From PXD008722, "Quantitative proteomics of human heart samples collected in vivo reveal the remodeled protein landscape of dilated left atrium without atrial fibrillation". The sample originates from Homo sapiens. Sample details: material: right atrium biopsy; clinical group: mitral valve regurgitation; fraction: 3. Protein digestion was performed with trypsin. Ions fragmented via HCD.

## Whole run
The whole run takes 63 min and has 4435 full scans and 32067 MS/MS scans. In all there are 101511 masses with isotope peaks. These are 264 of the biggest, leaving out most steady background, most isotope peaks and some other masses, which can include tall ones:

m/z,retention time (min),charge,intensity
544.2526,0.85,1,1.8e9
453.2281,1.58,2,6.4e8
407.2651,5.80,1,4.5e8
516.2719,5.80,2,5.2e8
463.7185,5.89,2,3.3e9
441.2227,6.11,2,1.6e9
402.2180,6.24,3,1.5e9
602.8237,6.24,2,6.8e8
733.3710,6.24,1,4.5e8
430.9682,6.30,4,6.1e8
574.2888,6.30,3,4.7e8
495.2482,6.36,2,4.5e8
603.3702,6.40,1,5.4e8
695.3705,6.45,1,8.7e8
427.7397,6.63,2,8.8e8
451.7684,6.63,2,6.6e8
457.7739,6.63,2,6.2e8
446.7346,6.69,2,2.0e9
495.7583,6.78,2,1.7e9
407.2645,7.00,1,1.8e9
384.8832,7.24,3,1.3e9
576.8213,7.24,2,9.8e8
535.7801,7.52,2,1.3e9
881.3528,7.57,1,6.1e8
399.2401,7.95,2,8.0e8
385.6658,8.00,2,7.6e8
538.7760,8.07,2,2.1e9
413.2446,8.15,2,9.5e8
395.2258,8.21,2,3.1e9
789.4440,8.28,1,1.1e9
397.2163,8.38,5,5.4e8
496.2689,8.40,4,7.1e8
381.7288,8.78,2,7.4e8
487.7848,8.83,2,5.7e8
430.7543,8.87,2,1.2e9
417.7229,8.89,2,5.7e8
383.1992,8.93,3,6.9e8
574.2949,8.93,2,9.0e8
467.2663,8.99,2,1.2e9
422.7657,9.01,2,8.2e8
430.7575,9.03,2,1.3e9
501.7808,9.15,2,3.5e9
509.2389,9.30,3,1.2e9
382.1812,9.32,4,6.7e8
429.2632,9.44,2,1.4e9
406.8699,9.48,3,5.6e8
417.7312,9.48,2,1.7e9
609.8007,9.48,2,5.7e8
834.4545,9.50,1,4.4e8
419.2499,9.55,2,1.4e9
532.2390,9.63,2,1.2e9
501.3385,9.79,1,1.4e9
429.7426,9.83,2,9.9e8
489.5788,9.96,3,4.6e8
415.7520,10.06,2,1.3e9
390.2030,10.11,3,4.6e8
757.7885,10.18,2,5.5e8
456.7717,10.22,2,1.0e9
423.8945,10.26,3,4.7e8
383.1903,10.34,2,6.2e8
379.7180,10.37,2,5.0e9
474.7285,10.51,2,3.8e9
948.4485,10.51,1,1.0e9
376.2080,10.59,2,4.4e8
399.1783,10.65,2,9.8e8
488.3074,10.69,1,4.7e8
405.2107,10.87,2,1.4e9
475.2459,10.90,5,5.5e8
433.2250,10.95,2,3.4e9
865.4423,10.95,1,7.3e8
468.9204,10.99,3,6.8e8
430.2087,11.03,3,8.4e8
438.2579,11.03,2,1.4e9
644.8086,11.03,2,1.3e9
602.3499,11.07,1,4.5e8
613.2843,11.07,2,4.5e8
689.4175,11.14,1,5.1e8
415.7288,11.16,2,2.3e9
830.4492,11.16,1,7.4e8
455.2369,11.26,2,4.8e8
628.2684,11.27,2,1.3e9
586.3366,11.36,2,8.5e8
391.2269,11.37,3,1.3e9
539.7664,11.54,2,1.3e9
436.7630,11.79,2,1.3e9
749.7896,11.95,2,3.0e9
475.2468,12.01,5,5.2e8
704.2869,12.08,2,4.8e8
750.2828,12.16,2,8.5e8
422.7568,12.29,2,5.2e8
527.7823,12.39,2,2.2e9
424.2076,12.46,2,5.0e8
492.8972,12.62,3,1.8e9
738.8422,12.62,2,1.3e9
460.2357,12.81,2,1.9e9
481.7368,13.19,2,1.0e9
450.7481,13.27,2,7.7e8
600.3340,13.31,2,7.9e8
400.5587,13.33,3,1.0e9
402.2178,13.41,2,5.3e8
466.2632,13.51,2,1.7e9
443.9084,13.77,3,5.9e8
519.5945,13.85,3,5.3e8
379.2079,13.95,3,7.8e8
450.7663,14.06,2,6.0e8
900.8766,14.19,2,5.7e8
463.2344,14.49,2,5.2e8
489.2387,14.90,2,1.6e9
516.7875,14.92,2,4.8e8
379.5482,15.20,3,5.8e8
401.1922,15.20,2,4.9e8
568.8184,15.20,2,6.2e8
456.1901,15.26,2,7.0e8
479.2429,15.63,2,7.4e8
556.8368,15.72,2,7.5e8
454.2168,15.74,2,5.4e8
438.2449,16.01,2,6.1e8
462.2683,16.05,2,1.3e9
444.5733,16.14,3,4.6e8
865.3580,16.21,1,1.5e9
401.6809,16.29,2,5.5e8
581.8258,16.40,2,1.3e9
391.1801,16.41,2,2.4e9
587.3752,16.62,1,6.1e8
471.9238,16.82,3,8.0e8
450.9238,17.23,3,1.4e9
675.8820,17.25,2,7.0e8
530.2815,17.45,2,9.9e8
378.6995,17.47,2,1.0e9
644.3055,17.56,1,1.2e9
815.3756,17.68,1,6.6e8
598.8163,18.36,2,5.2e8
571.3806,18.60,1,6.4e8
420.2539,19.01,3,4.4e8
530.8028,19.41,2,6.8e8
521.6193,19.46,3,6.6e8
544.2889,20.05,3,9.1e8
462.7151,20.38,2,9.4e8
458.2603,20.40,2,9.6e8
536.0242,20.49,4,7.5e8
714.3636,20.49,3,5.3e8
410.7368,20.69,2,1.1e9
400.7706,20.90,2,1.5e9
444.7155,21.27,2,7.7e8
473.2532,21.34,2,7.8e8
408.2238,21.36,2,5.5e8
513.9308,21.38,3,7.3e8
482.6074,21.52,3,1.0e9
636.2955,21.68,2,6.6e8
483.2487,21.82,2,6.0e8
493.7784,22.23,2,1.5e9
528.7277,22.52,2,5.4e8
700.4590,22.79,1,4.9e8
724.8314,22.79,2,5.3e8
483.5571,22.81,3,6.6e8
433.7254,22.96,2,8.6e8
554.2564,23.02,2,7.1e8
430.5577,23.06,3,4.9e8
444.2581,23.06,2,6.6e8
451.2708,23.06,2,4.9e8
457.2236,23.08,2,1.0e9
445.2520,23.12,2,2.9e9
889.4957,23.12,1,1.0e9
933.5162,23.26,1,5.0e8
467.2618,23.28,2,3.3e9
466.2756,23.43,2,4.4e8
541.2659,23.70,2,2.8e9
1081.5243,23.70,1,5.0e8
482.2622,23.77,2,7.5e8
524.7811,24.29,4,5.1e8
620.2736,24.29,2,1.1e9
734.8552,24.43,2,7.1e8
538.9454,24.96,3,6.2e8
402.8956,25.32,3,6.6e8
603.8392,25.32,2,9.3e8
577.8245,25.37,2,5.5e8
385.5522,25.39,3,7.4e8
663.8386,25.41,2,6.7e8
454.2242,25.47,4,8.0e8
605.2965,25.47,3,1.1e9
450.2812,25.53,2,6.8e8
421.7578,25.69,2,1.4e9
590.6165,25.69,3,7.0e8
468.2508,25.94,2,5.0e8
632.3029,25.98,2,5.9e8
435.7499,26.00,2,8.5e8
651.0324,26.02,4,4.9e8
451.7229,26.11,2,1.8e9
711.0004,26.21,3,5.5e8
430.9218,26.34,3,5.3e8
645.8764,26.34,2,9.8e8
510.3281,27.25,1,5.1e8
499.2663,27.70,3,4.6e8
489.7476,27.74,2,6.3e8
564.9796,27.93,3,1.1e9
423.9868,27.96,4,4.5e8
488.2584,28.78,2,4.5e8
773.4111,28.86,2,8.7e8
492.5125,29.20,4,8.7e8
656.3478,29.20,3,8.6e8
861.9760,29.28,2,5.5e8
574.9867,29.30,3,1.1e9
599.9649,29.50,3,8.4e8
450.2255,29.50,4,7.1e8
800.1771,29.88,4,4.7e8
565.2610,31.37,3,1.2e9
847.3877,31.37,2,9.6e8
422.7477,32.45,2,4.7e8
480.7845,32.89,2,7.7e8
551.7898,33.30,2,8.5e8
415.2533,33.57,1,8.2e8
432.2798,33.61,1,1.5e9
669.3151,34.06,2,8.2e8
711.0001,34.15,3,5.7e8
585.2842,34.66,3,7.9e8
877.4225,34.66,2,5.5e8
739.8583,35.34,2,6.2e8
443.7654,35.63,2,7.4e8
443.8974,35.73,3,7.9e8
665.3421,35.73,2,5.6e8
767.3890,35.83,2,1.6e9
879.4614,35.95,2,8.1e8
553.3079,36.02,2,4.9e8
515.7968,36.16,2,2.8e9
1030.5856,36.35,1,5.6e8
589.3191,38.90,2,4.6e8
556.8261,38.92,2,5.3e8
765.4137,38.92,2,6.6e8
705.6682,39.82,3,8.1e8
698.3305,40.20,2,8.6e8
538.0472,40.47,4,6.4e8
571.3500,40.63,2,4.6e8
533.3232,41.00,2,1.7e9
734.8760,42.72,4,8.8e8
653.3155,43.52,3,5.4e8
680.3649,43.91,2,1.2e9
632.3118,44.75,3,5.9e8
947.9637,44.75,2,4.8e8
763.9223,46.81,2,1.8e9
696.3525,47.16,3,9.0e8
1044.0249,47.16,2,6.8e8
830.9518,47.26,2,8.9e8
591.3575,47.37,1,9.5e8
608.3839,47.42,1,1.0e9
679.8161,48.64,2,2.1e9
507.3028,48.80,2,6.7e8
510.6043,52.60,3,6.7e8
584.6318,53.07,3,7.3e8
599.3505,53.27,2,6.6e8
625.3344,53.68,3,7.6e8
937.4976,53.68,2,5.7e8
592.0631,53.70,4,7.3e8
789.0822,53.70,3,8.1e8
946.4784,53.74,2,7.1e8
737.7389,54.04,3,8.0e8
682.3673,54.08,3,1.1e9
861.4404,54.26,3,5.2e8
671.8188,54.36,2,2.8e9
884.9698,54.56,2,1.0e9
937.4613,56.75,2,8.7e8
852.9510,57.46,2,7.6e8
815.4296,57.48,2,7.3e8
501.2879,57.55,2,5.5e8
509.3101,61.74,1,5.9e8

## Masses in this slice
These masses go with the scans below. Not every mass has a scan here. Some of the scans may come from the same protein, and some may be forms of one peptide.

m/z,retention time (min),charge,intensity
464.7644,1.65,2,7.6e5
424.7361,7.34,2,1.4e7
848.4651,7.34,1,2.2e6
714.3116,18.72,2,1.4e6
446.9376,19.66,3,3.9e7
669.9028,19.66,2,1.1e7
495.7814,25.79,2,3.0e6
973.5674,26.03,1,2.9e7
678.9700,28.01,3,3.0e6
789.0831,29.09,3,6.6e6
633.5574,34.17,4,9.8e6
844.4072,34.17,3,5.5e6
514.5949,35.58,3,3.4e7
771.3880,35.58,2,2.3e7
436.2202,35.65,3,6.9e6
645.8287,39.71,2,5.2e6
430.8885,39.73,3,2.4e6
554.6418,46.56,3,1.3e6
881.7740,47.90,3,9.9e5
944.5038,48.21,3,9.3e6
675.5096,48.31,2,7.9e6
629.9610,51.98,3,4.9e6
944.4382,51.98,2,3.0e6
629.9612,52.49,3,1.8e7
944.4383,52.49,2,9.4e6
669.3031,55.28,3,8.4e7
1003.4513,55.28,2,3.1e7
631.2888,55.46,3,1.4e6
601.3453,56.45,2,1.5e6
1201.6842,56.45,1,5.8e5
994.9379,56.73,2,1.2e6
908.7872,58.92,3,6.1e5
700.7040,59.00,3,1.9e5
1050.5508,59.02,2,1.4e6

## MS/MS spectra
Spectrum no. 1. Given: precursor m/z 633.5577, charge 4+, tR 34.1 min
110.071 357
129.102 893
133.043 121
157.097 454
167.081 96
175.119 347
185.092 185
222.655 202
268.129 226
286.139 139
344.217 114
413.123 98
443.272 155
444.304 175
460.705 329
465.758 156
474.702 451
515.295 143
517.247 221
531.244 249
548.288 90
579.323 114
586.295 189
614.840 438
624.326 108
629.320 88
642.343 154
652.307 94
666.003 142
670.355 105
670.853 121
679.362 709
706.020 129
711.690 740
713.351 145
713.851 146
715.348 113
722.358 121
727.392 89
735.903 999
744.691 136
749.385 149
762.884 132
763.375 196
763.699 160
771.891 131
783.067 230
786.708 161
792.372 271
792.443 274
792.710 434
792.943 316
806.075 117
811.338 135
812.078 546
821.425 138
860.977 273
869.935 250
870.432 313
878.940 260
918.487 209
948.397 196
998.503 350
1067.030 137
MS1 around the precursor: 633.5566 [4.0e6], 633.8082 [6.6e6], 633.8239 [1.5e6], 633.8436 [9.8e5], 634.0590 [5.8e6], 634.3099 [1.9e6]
Assigned peaks:
175.119,y1
443.272,y7++
642.343,y11++
722.358,y12++
771.891,y13++
821.425,y14++
878.940,y15++
586.295,y15+++
715.348,y18+++
792.372,y21+++
157.097,b2
713.351,y12-H2O++
713.851,y12-NH3++
762.884,y13-H2O++
869.935,y15-H2O++
870.432,y15-NH3++
129.102,a2
133.043,imm C(cam)
792.710,y21+++ M+1
Sequences that fit:
1. GVSGSC(cam)NIDVVC(cam)PEGDGRRDIIR - 90%

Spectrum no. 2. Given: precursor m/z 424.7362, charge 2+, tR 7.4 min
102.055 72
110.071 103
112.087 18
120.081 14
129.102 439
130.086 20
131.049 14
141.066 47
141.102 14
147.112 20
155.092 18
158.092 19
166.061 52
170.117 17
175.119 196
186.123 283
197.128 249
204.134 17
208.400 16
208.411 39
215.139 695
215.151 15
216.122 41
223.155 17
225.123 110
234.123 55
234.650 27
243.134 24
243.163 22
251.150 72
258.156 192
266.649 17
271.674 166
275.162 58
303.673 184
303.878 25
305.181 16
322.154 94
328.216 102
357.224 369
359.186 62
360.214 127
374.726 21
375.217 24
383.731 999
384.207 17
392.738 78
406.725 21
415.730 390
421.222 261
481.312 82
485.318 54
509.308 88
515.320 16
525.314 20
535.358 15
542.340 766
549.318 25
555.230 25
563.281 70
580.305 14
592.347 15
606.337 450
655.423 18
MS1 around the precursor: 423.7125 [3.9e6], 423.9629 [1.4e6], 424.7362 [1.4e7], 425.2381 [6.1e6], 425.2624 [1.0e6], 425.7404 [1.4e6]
Assigned peaks:
175.119,y1
322.154,y2
421.222,y3
549.318,y4
275.162,y4++
606.337,y5
303.673,y5++
360.214,y6++
243.134,b2
158.092,y1-NH3
258.156,y2-CH4SO
357.224,y3-CH4SO
485.318,y4-CH4SO
243.163,y4-CH4SO++
266.649,y4-NH3++
542.340,y5-CH4SO
271.674,y5-CH4SO++
655.423,y6-CH4SO
328.216,y6-CH4SO++
225.123,b2-H2O
509.308,b5-H2O
102.055,a1
215.139,a2
392.738,parent-CH4SO++
415.730,parent-H2O++
112.087,imm R-NH3
Sequences that fit:
1. ELGKVM(ox)R - 99%

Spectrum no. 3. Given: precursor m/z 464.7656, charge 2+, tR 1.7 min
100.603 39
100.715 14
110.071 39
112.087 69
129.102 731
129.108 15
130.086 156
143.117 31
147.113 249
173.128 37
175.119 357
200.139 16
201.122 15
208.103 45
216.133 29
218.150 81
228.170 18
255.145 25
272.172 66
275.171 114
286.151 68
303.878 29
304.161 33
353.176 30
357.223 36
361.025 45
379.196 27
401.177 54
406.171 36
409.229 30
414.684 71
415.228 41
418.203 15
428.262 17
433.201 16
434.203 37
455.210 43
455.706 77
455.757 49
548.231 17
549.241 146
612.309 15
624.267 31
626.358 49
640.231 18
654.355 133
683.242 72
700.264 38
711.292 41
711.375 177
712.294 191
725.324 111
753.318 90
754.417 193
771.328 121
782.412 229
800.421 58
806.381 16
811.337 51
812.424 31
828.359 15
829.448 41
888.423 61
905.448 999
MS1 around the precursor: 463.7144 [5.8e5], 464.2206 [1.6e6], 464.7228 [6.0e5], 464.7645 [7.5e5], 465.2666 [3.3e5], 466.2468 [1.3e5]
Assigned peaks:
147.113,y1
218.150,y2
275.171,y3
829.448,y8
415.228,y8++
201.122,b2
357.223,b3
428.262,b4
654.355,b6
711.375,b7
782.412,b8
129.102,y1-H2O
130.086,y1-NH3
200.139,y2-H2O
812.424,y8-NH3
173.128,a2
626.358,a6
754.417,a8
455.757,parent-H2O++
112.087,imm R-NH3
Sequences that fit:
1. VTRAPEGAK - 99%

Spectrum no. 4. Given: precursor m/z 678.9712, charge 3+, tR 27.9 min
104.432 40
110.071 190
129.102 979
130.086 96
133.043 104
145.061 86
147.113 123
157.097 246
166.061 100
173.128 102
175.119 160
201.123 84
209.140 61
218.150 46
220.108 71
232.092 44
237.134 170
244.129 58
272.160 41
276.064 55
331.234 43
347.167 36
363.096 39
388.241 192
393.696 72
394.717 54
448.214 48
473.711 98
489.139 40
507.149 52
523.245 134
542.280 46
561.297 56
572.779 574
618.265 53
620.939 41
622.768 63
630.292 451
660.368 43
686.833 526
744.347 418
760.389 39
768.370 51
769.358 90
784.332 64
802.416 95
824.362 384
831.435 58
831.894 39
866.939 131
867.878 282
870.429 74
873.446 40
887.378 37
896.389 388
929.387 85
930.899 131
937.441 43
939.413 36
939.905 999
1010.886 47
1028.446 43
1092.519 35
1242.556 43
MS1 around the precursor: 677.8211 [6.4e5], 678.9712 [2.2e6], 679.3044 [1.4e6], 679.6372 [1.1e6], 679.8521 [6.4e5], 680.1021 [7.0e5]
Assigned peaks:
175.119,y1
388.241,y3
393.696,y7++
473.711,y8++
523.245,y9++
572.779,y10++
630.292,y11++
686.833,y12++
744.347,y13++
824.362,y14++
867.878,y15++
896.389,y16++
939.905,y17++
157.097,b2
244.129,b3
930.899,b18++
542.280,y5-H2O
768.370,y7-H2O
769.358,y7-NH3
929.387,y8-NH3
1028.446,y9-NH3
1242.556,y11-NH3
887.378,y16-H2O++
129.102,a2
145.061,internal SG
232.092,internal SGS
276.064,internal C(cam)N(deam)
363.096,internal SC(cam)N(deam)
133.043,imm C(cam)
Sequences that fit:
1. GVSGSC(cam)N(deam)IDVVC(cam)PEGDGRR - 99%

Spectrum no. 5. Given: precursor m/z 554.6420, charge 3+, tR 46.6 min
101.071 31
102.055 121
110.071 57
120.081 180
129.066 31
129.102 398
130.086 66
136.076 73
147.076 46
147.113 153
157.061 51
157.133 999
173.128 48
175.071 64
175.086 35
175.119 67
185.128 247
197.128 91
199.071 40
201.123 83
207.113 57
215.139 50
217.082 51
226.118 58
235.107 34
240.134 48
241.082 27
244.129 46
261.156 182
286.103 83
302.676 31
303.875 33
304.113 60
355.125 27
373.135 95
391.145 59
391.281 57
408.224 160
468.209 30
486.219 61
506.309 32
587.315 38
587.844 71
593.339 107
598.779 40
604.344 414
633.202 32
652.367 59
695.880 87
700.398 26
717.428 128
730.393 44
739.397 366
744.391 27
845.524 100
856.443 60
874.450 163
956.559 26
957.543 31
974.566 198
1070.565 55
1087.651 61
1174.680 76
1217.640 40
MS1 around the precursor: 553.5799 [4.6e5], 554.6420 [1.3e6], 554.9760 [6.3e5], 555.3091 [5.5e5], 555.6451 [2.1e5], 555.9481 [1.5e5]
Assigned peaks:
147.113,y1
261.156,y2
408.224,y3
604.344,y5
302.676,y5++
717.428,y6
845.524,y7
974.566,y8
1087.651,y9
1174.680,y10
587.844,y10++
652.367,y11++
695.880,y12++
739.397,y13++
185.128,b2
129.102,y1-H2O
130.086,y1-NH3
244.129,y2-NH3
587.315,y5-NH3
700.398,y6-NH3
956.559,y8-H2O
957.543,y8-NH3
730.393,y13-H2O++
157.133,a2
147.076,internal SS-CO
157.061,internal SS-H2O
173.128,internal LS-CO
175.071,internal SS
197.128,internal PV
199.071,internal SE-H2O
201.123,internal LS
217.082,internal SE
286.103,internal SSE-H2O
304.113,internal SSE
391.145,internal SSES
102.055,imm E
120.081,imm F
Sequences that fit:
1. ALSSESIEKLPVFNK - 99%

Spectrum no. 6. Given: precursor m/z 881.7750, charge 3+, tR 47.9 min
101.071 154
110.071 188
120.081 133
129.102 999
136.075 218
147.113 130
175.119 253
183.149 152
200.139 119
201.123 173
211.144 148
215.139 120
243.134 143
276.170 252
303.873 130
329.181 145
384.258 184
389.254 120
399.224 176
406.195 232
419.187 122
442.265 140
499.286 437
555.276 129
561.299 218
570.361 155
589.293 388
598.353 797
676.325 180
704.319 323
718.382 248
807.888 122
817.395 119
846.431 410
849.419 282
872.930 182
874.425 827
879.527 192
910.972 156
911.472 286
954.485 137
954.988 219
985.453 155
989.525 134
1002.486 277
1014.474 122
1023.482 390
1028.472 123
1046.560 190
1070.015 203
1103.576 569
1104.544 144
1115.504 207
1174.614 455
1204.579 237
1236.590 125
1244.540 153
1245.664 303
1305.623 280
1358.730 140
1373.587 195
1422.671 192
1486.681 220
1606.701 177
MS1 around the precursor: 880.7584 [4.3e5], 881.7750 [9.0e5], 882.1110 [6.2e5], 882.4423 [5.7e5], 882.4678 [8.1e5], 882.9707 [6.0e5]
Assigned peaks: -
Sequences that fit: unidentified

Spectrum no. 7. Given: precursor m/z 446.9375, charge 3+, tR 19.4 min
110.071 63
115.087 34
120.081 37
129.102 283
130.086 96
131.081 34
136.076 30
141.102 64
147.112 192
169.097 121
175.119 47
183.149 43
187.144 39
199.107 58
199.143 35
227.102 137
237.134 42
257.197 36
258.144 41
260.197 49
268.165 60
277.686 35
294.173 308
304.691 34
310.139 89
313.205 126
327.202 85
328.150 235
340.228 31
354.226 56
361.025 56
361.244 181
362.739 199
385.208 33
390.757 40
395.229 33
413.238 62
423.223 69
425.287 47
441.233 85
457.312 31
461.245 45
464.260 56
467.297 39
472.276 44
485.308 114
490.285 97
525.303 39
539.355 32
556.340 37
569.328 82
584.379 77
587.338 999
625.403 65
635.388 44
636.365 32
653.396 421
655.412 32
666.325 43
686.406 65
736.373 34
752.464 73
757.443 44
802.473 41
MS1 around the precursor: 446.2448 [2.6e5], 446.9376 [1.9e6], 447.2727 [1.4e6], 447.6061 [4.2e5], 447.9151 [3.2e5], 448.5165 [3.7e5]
Assigned peaks:
147.112,y1
260.197,y2
361.244,y3
490.285,y4
587.338,y5
294.173,y5++
686.406,y6
757.443,y7
257.197,b2
129.102,b2++
485.308,b4
653.396,b6
327.202,b6++
752.464,b7
130.086,y1-NH3
472.276,y4-H2O
237.134,y4-NH3++
569.328,y5-H2O
467.297,b4-H2O
635.388,b6-H2O
636.365,b6-NH3
457.312,a4
625.403,a6
141.102,internal PA-CO
169.097,internal PA
199.107,internal PE-CO
227.102,internal PE
258.144,internal KE
268.165,internal VPA
310.139,internal PET-H2O
328.150,internal PET
441.233,internal PETL
Sequences that fit:
1. KKEVPAVPETLK - 99%

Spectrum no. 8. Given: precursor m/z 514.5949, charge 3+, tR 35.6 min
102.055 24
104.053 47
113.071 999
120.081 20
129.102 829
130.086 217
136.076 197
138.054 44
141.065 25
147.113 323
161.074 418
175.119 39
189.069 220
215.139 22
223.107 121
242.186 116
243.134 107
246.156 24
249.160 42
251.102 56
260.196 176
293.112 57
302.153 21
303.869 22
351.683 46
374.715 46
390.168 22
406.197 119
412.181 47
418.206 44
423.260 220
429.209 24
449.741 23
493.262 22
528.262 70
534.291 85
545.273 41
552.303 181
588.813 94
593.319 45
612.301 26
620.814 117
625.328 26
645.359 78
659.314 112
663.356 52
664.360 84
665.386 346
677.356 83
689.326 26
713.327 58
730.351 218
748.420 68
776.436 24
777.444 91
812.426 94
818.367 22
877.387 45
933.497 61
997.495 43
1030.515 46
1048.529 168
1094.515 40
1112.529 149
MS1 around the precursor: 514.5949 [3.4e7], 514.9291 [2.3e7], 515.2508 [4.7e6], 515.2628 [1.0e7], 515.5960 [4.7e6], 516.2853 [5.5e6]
Assigned peaks:
147.113,y1
260.196,y2
423.260,y3
552.303,y4
665.386,y5
812.426,y6
997.495,y8
1112.529,y9
620.814,y10++
677.356,y11++
189.069,b2
302.153,b3
545.273,b5
659.314,b6
730.351,b7
877.387,b8
129.102,y1-H2O
130.086,y1-NH3
242.186,y2-H2O
534.291,y4-H2O
748.420,y6-CH4SO
933.497,y8-CH4SO
1048.529,y9-CH4SO
1094.515,y9-H2O
588.813,y10-CH4SO++
612.301,y10-NH3++
645.359,y11-CH4SO++
713.327,b7-NH3
689.326,b12-H2O++
161.074,a2
493.262,parent-CH4SO+++
215.139,internal LE-CO
243.134,internal LE
293.112,internal EY
390.168,internal M(ox)LE
406.197,internal LEY
429.209,internal KDNA
102.055,imm E
104.053,imm M
136.076,imm Y
Sequences that fit:
1. GMLKDNAM(ox)LEYLK - 99%

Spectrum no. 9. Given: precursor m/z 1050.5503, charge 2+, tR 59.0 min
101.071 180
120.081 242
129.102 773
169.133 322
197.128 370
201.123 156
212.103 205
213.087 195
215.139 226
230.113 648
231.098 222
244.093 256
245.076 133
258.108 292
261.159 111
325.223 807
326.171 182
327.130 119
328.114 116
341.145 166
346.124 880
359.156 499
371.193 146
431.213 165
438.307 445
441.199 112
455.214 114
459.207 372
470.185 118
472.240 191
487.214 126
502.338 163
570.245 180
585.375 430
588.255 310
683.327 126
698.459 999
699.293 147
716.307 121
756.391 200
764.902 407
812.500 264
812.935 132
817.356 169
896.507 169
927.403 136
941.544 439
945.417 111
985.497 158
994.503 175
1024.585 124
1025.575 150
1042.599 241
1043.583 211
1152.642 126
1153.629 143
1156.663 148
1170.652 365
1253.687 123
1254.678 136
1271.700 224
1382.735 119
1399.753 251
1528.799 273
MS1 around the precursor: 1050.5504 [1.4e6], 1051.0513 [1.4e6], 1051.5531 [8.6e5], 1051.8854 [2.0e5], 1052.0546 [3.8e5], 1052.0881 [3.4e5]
Assigned peaks:
1271.700,y10
1399.753,y11
459.207,b4
588.255,b5
985.497,b8
129.102,y1-H2O
1253.687,y10-H2O
1254.678,y10-NH3
1382.735,y11-NH3
812.935,y13-NH3++
441.199,b4-H2O
570.245,b5-H2O
683.327,b6-H2O
215.139,a2
431.213,a4
101.071,imm Q
Sequences that fit:
1. ELSEQ(deam)IQRALQLEEERK - 85%

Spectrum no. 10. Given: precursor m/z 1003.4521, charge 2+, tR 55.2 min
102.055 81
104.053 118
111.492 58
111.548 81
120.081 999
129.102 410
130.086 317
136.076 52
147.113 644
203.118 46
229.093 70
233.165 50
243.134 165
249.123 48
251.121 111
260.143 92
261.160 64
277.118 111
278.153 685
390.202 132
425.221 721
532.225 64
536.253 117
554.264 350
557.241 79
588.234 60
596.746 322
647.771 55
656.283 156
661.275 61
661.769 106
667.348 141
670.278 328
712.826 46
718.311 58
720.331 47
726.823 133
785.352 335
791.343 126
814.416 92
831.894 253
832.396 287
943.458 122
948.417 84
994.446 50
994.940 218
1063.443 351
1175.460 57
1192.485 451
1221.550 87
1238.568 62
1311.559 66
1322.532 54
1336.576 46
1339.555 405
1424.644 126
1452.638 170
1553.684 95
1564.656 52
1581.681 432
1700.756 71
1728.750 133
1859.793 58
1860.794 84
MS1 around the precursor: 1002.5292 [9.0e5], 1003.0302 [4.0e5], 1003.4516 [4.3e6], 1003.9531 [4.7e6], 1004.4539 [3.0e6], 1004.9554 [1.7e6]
Assigned peaks:
147.113,y1
278.153,y2
425.221,y3
554.264,y4
667.348,y5
814.416,y6
943.458,y7
1221.550,y9
1336.576,y10
831.894,y13++
229.093,b2
557.241,b5
785.352,b7
948.417,b8
1063.443,b9
532.225,b9++
1192.485,b10
596.746,b10++
1339.555,b11
670.278,b11++
1452.638,b12
726.823,b12++
1581.681,b13
791.343,b13++
1728.750,b14
1859.793,b15
129.102,y1-H2O
130.086,y1-NH3
260.143,y2-H2O
536.253,y4-H2O
1175.460,b10-NH3
588.234,b10-NH3++
1322.532,b11-NH3
661.275,b11-H2O++
661.769,b11-NH3++
718.311,b12-NH3++
1564.656,b13-NH3
1311.559,a11
1424.644,a12
1553.684,a13
1700.756,a14
994.446,parent-H2O++
994.940,parent-NH3++
233.165,internal FL-CO
243.134,internal LE
249.123,internal EF-CO
261.160,internal FL
277.118,internal EF
390.202,internal EFL
102.055,imm E
104.053,imm M
120.081,imm F
136.076,imm Y
832.396,y13++ M+1
1860.794,b15 M+1
Sequences that fit:
1. NNDGRIDYDEFLEFMK - 99%

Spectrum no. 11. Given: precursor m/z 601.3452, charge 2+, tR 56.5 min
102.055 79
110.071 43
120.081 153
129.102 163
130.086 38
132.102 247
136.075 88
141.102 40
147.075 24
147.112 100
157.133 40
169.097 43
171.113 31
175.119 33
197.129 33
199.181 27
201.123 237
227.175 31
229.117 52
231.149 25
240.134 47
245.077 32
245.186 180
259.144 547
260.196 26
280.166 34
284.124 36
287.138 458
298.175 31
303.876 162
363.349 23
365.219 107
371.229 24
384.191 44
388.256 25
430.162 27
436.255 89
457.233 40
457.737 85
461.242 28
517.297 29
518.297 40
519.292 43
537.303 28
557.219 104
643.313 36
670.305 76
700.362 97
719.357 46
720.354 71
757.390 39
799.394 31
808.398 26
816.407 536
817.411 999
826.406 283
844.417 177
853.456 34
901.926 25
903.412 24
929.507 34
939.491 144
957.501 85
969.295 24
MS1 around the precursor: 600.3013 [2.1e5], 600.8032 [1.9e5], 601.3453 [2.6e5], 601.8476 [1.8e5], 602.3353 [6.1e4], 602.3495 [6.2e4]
Assigned peaks:
132.102,y1
245.186,y2
169.097,b2
240.134,b3
436.255,b5
537.303,b6
700.362,b7
757.390,b8
844.417,b9
957.501,b10
227.175,y2-H2O
519.292,b6-H2O
826.406,b9-H2O
939.491,b10-H2O
141.102,a2
929.507,a10
280.166,internal PVT-H2O
298.175,internal PVT
365.219,internal PAPV
371.229,internal GSLL
461.242,internal PVTY
136.075,imm Y
Sequences that fit:
1. APAPVTYGSLLL - 99%

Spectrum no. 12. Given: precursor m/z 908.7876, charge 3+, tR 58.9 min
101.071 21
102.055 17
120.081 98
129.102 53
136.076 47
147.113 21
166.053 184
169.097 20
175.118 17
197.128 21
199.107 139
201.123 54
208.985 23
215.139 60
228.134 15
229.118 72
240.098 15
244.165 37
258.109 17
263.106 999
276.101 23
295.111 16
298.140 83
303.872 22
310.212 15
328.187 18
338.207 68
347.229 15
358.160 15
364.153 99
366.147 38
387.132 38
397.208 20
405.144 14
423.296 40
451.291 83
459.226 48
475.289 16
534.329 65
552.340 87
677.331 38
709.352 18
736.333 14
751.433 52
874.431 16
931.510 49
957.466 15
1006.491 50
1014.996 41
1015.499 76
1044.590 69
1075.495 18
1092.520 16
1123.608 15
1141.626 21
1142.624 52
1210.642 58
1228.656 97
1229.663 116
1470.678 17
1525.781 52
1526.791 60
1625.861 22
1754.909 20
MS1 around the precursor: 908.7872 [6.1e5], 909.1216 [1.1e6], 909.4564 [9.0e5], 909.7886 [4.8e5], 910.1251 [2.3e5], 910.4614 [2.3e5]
Assigned peaks:
147.113,y1
347.229,y3
475.289,y4
931.510,y8
1044.590,y9
215.139,b2
709.352,b6
957.466,b8
129.102,y1-H2O
197.128,b2-H2O
101.071,imm Q
102.055,imm E
120.081,imm F
136.076,imm Y
Sequences that fit:
1. TLHDLETFM(ox)QGDYLLDELVQSLK - 90%

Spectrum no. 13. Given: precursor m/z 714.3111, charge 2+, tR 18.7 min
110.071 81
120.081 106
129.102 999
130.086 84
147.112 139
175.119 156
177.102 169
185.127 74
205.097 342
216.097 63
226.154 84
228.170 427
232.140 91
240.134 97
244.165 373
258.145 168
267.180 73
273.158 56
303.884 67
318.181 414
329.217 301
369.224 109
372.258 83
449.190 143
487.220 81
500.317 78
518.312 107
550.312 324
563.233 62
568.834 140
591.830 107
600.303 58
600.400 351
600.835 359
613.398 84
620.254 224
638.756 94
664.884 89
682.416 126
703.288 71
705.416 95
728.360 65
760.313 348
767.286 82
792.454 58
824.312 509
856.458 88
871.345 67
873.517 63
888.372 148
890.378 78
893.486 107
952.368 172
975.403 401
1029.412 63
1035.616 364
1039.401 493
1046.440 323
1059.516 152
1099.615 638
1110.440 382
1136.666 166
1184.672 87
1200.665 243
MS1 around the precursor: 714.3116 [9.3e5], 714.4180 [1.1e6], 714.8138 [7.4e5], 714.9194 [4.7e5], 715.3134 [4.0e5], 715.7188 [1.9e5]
Assigned peaks:
175.119,y1
232.140,y2
449.190,y4
563.233,y5
620.254,y6
767.286,y7
824.312,y8
952.368,y9
1039.401,y10
1110.440,y11
205.097,b2
318.181,b3
703.288,y7-CH4SO
760.313,y8-CH4SO
888.372,y9-CH4SO
975.403,y10-CH4SO
1046.440,y11-CH4SO
177.102,a2
120.081,imm F
Sequences that fit:
1. GFIASQGM(ox)GNGC(cam)GR - 99%
Likely also present: VKTPEM(ox)IIQKPK [z=2] - y1 147.112, b2 228.170, y2 244.165, b3 329.217, y3 372.258, y4 500.317, y5 613.398, y7 873.517, y9 1099.615, b10 1184.672, y10 1200.665

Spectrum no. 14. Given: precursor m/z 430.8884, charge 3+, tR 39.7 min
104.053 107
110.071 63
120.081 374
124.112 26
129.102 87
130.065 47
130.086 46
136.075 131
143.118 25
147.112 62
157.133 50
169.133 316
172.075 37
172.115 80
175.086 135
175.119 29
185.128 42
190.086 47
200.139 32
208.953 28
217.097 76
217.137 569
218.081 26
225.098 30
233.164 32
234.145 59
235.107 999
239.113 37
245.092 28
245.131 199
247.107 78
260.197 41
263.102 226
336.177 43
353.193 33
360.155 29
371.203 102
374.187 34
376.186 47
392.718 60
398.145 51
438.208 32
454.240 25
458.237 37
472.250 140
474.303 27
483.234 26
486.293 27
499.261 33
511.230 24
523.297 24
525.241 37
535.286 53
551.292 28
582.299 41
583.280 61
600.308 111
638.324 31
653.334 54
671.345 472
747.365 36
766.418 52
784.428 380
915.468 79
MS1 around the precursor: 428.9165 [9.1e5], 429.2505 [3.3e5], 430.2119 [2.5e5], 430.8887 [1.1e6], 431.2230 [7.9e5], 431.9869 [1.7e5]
Assigned peaks:
147.112,y1
234.145,y2
371.203,y3
472.250,y4
600.308,y5
671.345,y6
336.177,y6++
784.428,y7
392.718,y7++
915.468,y8
458.237,y8++
263.102,b2
376.186,b3
129.102,y1-H2O
130.086,y1-NH3
353.193,y3-H2O
454.240,y4-H2O
582.299,y5-H2O
583.280,y5-NH3
653.334,y6-H2O
766.418,y7-H2O
245.092,b2-H2O
235.107,a2
157.133,internal LA-CO
185.128,internal LA
217.137,internal LM-CO
225.098,internal HS
239.113,internal TH
245.131,internal LM
438.208,internal AQTH
104.053,imm M
110.071,imm H
120.081,imm F
Sequences that fit:
1. DFLMLAQTHSK - 99%

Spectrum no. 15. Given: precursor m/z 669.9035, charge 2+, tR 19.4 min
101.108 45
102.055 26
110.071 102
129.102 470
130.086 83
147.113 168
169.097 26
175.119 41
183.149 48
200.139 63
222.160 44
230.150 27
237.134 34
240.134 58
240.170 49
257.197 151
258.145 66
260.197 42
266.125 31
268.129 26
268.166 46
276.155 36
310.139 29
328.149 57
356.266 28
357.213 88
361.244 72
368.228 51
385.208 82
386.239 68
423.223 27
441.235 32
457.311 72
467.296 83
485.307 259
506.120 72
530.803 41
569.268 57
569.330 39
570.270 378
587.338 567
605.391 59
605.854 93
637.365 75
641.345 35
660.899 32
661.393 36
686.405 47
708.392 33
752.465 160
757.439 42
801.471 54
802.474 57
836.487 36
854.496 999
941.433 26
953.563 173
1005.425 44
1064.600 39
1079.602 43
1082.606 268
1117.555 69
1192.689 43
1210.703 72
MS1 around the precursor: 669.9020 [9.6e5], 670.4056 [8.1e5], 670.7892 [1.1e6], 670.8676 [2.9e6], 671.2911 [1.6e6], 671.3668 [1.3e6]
Same neutral mass as scan 7, in a different charge state and at about the same time. Recurring here: that scan's b4, b7, y1, y2, y3, y5, y6 and y7.
Assigned peaks:
147.113,y1
260.197,y2
361.244,y3
587.338,y5
686.405,y6
757.439,y7
854.496,y8
953.563,y9
1082.606,y10
1210.703,y11
605.854,y11++
257.197,b2
386.239,b3
485.307,b4
752.465,b7
1079.602,b10
1192.689,b11
129.102,y1-H2O
130.086,y1-NH3
569.330,y5-H2O
836.487,y8-H2O
1064.600,y10-H2O
240.170,b2-NH3
368.228,b3-H2O
467.296,b4-H2O
101.108,a1
457.311,a4
660.899,parent-H2O++
661.393,parent-NH3++
169.097,internal PA
230.150,internal KE-CO
240.134,internal KE-H2O
258.145,internal KE
268.166,internal VPA
310.139,internal PET-H2O
328.149,internal PET
357.213,internal KEV
441.235,internal PETL
102.055,imm E
Sequences that fit:
1. KKEVPAVPETLK - 99%

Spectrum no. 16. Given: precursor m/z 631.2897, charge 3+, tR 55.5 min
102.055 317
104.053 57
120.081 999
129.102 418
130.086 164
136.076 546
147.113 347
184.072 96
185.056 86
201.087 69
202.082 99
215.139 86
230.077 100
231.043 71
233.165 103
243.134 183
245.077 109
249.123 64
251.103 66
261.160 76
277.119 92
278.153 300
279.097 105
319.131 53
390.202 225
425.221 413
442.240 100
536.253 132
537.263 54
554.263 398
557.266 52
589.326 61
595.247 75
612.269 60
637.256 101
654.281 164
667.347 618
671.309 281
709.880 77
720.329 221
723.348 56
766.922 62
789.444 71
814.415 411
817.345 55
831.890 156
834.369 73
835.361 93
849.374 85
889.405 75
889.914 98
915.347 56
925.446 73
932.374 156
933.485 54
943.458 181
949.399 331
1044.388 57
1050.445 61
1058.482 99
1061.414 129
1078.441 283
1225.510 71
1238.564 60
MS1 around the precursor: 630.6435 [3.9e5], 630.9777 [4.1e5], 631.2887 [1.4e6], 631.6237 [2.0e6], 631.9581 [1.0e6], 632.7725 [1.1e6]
Relative to scan 10, this peptide measures about 114.04 Da lighter. Shared peaks include scan 10's y1, y2, y3, y4, y5, y6, y7 and y13++. Moved by the same mass: scan 10's b7 to 671.309 (b6 here), b8 to 834.369 (b7 here), b9 to 949.399 (b8 here), b10 to 1078.441 (b9 here), b11 to 1225.510 (b10 here).
Assigned peaks:
147.113,y1
278.153,y2
425.221,y3
554.263,y4
667.347,y5
814.415,y6
943.458,y7
1058.482,y8
831.890,y13++
889.405,y14++
230.077,b2
671.309,b6
834.369,b7
949.399,b8
1078.441,b9
1225.510,b10
129.102,y1-H2O
130.086,y1-NH3
536.253,y4-H2O
925.446,y7-H2O
654.281,b6-NH3
817.345,b7-NH3
932.374,b8-NH3
1061.414,b9-NH3
202.082,a2
1050.445,a9
215.139,internal LE-CO
233.165,internal FL-CO
243.134,internal LE
245.077,internal DE
249.123,internal EF-CO
251.103,internal DY-CO
261.160,internal FL
277.119,internal EF
279.097,internal DY
390.202,internal EFL
442.240,internal DGRI
102.055,imm E
104.053,imm M
120.081,imm F
136.076,imm Y
889.914,y14++ M+1
Sequences that fit:
1. NDGRIDYDEFLEFMK - 99%

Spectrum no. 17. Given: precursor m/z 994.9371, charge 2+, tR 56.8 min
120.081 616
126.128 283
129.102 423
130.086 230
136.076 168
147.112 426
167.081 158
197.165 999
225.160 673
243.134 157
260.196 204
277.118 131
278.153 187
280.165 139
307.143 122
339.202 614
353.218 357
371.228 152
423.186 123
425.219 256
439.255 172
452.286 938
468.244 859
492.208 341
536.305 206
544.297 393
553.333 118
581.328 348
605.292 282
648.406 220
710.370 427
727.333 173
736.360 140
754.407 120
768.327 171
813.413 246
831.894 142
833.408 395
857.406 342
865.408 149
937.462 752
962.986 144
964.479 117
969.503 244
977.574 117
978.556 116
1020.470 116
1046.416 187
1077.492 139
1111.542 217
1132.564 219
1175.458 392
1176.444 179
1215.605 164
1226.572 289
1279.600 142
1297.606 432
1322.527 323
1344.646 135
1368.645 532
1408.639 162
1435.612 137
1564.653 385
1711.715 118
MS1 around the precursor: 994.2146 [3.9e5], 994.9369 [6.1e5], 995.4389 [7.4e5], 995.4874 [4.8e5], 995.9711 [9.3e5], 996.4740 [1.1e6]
Assigned peaks:
147.112,y1
278.153,y2
425.219,y3
831.894,y13++
768.327,b7
1046.416,b9
1175.458,b10
1322.527,b11
1435.612,b12
1564.653,b13
1711.715,b14
129.102,y1-H2O
130.086,y1-NH3
120.081,imm F
136.076,imm Y
Sequences that fit:
1. N(-nh3)NDGRIDYDEFLEFMK - 35%
2. NN(-nh3)DGRIDYDEFLEFMK - 35%
These differ only in where the modification sits.

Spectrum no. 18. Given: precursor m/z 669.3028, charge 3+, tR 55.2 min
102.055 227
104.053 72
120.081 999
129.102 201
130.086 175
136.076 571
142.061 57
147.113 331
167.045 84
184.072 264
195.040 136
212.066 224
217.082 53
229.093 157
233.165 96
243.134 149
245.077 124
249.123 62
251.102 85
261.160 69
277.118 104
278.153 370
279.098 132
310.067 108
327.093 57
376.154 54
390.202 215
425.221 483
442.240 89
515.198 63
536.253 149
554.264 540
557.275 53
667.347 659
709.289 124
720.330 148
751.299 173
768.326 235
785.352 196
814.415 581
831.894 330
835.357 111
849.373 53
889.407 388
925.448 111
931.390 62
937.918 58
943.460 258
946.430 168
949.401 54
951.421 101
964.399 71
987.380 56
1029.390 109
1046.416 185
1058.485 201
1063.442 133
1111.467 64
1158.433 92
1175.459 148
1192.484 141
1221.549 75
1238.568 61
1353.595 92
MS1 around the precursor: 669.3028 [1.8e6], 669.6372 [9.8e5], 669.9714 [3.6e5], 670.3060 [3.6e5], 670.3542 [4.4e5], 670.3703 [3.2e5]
The same neutral mass as scan 10, in a different charge state and at about the same time. Recurring here: scan 10's y2, y3, y4, y5, y6, y7, y9 and y13++.
Assigned peaks:
147.113,y1
278.153,y2
425.221,y3
554.264,y4
667.347,y5
814.415,y6
943.460,y7
1058.485,y8
1221.549,y9
831.894,y13++
889.407,y14++
946.430,y15++
229.093,b2
785.352,b7
1063.442,b9
1192.484,b10
129.102,y1-H2O
130.086,y1-NH3
536.253,y4-H2O
925.448,y7-H2O
937.918,y15-NH3++
212.066,b2-NH3
327.093,b3-NH3
768.326,b7-NH3
931.390,b8-NH3
1046.416,b9-NH3
1175.459,b10-NH3
217.082,internal DE-CO
233.165,internal FL-CO
243.134,internal LE
245.077,internal DE
249.123,internal EF-CO
251.102,internal DY-CO
261.160,internal FL
277.118,internal EF
279.098,internal DY
390.202,internal EFL
442.240,internal DGRI
102.055,imm E
104.053,imm M
120.081,imm F
136.076,imm Y
Sequences that fit:
1. NNDGRIDYDEFLEFMK - 99%

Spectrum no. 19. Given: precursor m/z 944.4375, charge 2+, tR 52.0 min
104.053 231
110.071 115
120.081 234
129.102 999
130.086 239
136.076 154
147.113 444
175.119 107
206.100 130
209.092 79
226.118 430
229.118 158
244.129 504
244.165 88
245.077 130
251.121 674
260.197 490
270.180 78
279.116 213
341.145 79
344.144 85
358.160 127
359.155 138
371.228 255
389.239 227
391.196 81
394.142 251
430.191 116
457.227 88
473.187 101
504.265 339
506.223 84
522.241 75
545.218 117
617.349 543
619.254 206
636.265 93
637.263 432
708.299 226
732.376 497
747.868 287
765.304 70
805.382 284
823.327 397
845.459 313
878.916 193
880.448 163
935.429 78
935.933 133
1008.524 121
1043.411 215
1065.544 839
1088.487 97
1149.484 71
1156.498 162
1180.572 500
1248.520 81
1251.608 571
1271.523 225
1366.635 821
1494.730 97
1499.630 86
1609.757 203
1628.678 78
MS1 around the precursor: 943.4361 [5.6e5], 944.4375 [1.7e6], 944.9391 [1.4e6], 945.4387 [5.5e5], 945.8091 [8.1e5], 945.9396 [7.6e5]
Assigned peaks:
147.113,y1
260.197,y2
389.239,y3
504.265,y4
617.349,y5
732.376,y6
845.459,y7
1008.524,y8
1065.544,y9
1180.572,y10
1251.608,y11
1366.635,y12
1494.730,y13
747.868,y13++
1609.757,y14
805.382,y14++
878.916,y15++
279.116,b2
394.142,b3
522.241,b4
637.263,b5
708.299,b6
823.327,b7
1043.411,b9
1156.498,b10
1271.523,b11
636.265,b11++
1499.630,b13
1628.678,b14
129.102,y1-H2O
130.086,y1-NH3
371.228,y3-H2O
619.254,b5-H2O
251.121,a2
935.429,parent-H2O++
229.118,internal ID
244.129,internal DK
245.077,internal DE
344.144,internal DLD
358.160,internal LDE
359.155,internal DKN(deam)
391.196,internal FDK
430.191,internal DKN(deam)A
457.227,internal IDLD
473.187,internal DLDE
506.223,internal FDKN(deam)
104.053,imm M
120.081,imm F
136.076,imm Y
935.933,parent-H2O++ M+1
Sequences that fit:
1. MFDKN(deam)ADGYIDLDELK - 99%

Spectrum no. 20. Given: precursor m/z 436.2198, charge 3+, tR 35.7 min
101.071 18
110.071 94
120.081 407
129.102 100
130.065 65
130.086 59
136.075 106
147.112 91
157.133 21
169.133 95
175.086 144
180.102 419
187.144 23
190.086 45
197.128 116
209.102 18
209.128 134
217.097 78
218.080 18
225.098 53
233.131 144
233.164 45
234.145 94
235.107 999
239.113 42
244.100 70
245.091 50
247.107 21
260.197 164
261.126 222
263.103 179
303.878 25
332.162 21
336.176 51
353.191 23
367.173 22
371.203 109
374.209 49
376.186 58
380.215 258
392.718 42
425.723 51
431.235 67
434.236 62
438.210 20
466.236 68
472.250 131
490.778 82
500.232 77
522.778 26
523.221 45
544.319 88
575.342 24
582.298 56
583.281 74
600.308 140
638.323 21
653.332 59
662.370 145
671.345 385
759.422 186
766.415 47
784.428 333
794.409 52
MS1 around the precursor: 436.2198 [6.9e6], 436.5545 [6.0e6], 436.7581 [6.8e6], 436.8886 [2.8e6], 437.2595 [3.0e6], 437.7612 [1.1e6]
Against scan 14, this peptide measures about 15.99 Da heavier. Recurring here: scan 14's y2, y3, y4, y5, y6, y6++, y7 and y7++. Shifted by that mass, divided by the ion's charge: that scan's y8++ to 466.236.
Assigned peaks:
147.112,y1
234.145,y2
371.203,y3
472.250,y4
600.308,y5
671.345,y6
336.176,y6++
784.428,y7
392.718,y7++
466.236,y8++
522.778,y9++
263.103,b2
376.186,b3
523.221,b4
129.102,y1-H2O
130.086,y1-NH3
353.191,y3-H2O
582.298,y5-H2O
583.281,y5-NH3
653.332,y6-H2O
766.415,y7-H2O
434.236,y8-CH4SO++
490.778,y9-CH4SO++
245.091,b2-H2O
235.107,a2
225.098,internal HS
233.131,internal LM(ox)-CO
239.113,internal TH
261.126,internal LM(ox)
332.162,internal M(ox)LA
367.173,internal QTH
374.209,internal LM(ox)L
438.210,internal AQTH
101.071,imm Q
110.071,imm H
120.081,imm F
Sequences that fit:
1. DFLM(ox)LAQTHSK - 99%

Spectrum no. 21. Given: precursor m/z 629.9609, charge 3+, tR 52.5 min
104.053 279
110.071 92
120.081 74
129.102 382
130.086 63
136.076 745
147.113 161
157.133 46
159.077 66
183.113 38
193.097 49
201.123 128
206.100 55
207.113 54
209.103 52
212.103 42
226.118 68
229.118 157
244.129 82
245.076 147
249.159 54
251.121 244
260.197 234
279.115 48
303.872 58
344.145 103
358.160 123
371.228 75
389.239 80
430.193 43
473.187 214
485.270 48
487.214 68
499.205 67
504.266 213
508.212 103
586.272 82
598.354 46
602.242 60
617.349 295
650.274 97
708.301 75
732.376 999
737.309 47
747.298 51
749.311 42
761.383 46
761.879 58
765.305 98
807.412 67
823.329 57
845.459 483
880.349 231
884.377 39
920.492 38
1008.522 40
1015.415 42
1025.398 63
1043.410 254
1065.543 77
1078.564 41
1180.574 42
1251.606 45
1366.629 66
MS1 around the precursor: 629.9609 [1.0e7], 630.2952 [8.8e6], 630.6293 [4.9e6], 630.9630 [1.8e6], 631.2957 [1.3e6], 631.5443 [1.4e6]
Same neutral mass as scan 19, in a different charge state. Recurring here: that scan's y5, y6, y7, y8, y9, y10, y11 and y12.
Assigned peaks:
147.113,y1
260.197,y2
389.239,y3
504.266,y4
617.349,y5
732.376,y6
845.459,y7
1008.522,y8
1065.543,y9
1180.574,y10
1251.606,y11
1366.629,y12
279.115,b2
708.301,b6
823.329,b7
880.349,b8
1043.410,b9
129.102,y1-H2O
130.086,y1-NH3
371.228,y3-H2O
1025.398,b9-H2O
251.121,a2
1015.415,a9
201.123,internal ID-CO
229.118,internal ID
244.129,internal DK
245.076,internal DE
344.145,internal DLD
358.160,internal LDE
430.193,internal DKN(deam)A
473.187,internal DLDE
104.053,imm M
120.081,imm F
136.076,imm Y
Sequences that fit:
1. MFDKN(deam)ADGYIDLDELK - 98%

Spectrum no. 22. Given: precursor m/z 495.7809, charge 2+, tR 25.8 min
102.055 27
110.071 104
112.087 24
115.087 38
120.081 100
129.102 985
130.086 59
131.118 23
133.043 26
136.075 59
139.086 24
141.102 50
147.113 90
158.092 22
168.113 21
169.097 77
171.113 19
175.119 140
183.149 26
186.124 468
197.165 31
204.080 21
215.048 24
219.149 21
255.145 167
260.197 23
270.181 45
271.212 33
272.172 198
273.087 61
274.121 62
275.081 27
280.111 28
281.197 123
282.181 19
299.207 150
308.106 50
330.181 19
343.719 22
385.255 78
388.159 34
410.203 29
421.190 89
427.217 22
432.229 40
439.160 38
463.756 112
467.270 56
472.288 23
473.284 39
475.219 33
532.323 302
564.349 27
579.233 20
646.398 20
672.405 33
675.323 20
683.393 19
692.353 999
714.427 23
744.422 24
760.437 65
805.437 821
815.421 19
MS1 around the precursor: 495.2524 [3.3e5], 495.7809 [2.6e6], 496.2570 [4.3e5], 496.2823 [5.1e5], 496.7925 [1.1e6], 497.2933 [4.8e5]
Assigned peaks:
175.119,y1
272.172,y2
385.255,y3
532.323,y4
692.353,y5
805.437,y6
467.270,y7++
186.124,b2
299.207,b3
158.092,y1-NH3
255.145,y2-NH3
675.323,y5-NH3
168.113,b2-H2O
169.097,b2-NH3
281.197,b3-H2O
282.181,b3-NH3
271.212,a3
274.121,internal IC(cam)
280.111,internal C(cam)F-CO
308.106,internal C(cam)F
421.190,internal IC(cam)F
112.087,imm R-NH3
120.081,imm F
133.043,imm C(cam)
Sequences that fit:
1. GKIC(cam)FIPR - 99%

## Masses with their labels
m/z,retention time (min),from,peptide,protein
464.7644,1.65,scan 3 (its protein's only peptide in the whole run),VTRAPEGAK,RBM20 (rests on one peptide)
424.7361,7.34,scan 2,ELGKVM(ox)R,TNNC1
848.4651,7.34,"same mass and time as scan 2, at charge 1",ELGKVM(ox)R,TNNC1
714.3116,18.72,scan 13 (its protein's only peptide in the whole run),GFIASQGM(ox)GNGC(cam)GR,TRIOBP (rests on one peptide)
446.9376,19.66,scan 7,KKEVPAVPETLK,RPL7
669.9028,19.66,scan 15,KKEVPAVPETLK,RPL7
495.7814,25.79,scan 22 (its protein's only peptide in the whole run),GKIC(cam)FIPR,MTHFS (rests on one peptide)
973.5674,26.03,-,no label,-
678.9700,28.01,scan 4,GVSGSC(cam)N(deam)IDVVC(cam)PEGDGRR,"Protease 1 (P15636) of Achromobacter lyticus, a contaminant"
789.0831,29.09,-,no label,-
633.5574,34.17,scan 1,GVSGSC(cam)NIDVVC(cam)PEGDGRRDIIR,"Protease 1 (P15636) of Achromobacter lyticus, a contaminant"
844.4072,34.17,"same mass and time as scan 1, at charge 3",GVSGSC(cam)NIDVVC(cam)PEGDGRRDIIR,"Protease 1 (P15636) of Achromobacter lyticus, a contaminant"
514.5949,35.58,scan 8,GMLKDNAM(ox)LEYLK,EZR
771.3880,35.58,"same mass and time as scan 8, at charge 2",GMLKDNAM(ox)LEYLK,EZR
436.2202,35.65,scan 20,DFLM(ox)LAQTHSK,OSBP
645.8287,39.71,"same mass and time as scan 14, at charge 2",DFLMLAQTHSK,OSBP
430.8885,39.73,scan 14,DFLMLAQTHSK,OSBP
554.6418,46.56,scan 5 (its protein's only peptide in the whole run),ALSSESIEKLPVFNK,PDK4 (rests on one peptide)
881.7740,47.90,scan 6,no label,-
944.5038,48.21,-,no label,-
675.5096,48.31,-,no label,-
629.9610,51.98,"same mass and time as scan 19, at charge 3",MFDKN(deam)ADGYIDLDELK,TNNC1
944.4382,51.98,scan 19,MFDKN(deam)ADGYIDLDELK,TNNC1
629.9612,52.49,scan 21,MFDKN(deam)ADGYIDLDELK,TNNC1
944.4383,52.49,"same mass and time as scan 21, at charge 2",MFDKN(deam)ADGYIDLDELK,TNNC1
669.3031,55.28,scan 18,NNDGRIDYDEFLEFMK,TNNC1
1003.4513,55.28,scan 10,NNDGRIDYDEFLEFMK,TNNC1
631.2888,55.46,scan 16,NDGRIDYDEFLEFMK,TNNC1
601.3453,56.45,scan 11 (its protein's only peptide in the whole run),APAPVTYGSLLL,AP5M1 (rests on one peptide)
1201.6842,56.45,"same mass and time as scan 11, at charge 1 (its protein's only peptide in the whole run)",APAPVTYGSLLL,AP5M1 (rests on one peptide)
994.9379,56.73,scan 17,N(-nh3)NDGRIDYDEFLEFMK (only a guess),"TNNC1, if the peptide is right"
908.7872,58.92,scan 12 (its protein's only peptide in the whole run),TLHDLETFM(ox)QGDYLLDELVQSLK,MTRF1L (rests on one peptide)
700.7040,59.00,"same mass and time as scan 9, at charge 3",ELSEQ(deam)IQRALQLEEERK,EZR
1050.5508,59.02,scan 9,ELSEQ(deam)IQRALQLEEERK,EZR

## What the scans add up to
- Scans 1 and 4: 2 peptides of Protease 1 (P15636, Achromobacter lyticus), a common contaminant. These scans cover residues 206-228 of its 653 residues.
- Scans 2, 10, 16, 18, 19 and 21: 4 peptides of Troponin C, slow skeletal and cardiac muscles (TNNC1, P63316). These scans cover residues 40-46, 103-118 and 143-158 of its 161 residues. Scan 17 may belong here too.
- Scans 8 and 9: 2 peptides of Ezrin (EZR, P15311). These scans cover residues 181-193 and 364-380 of its 586 residues.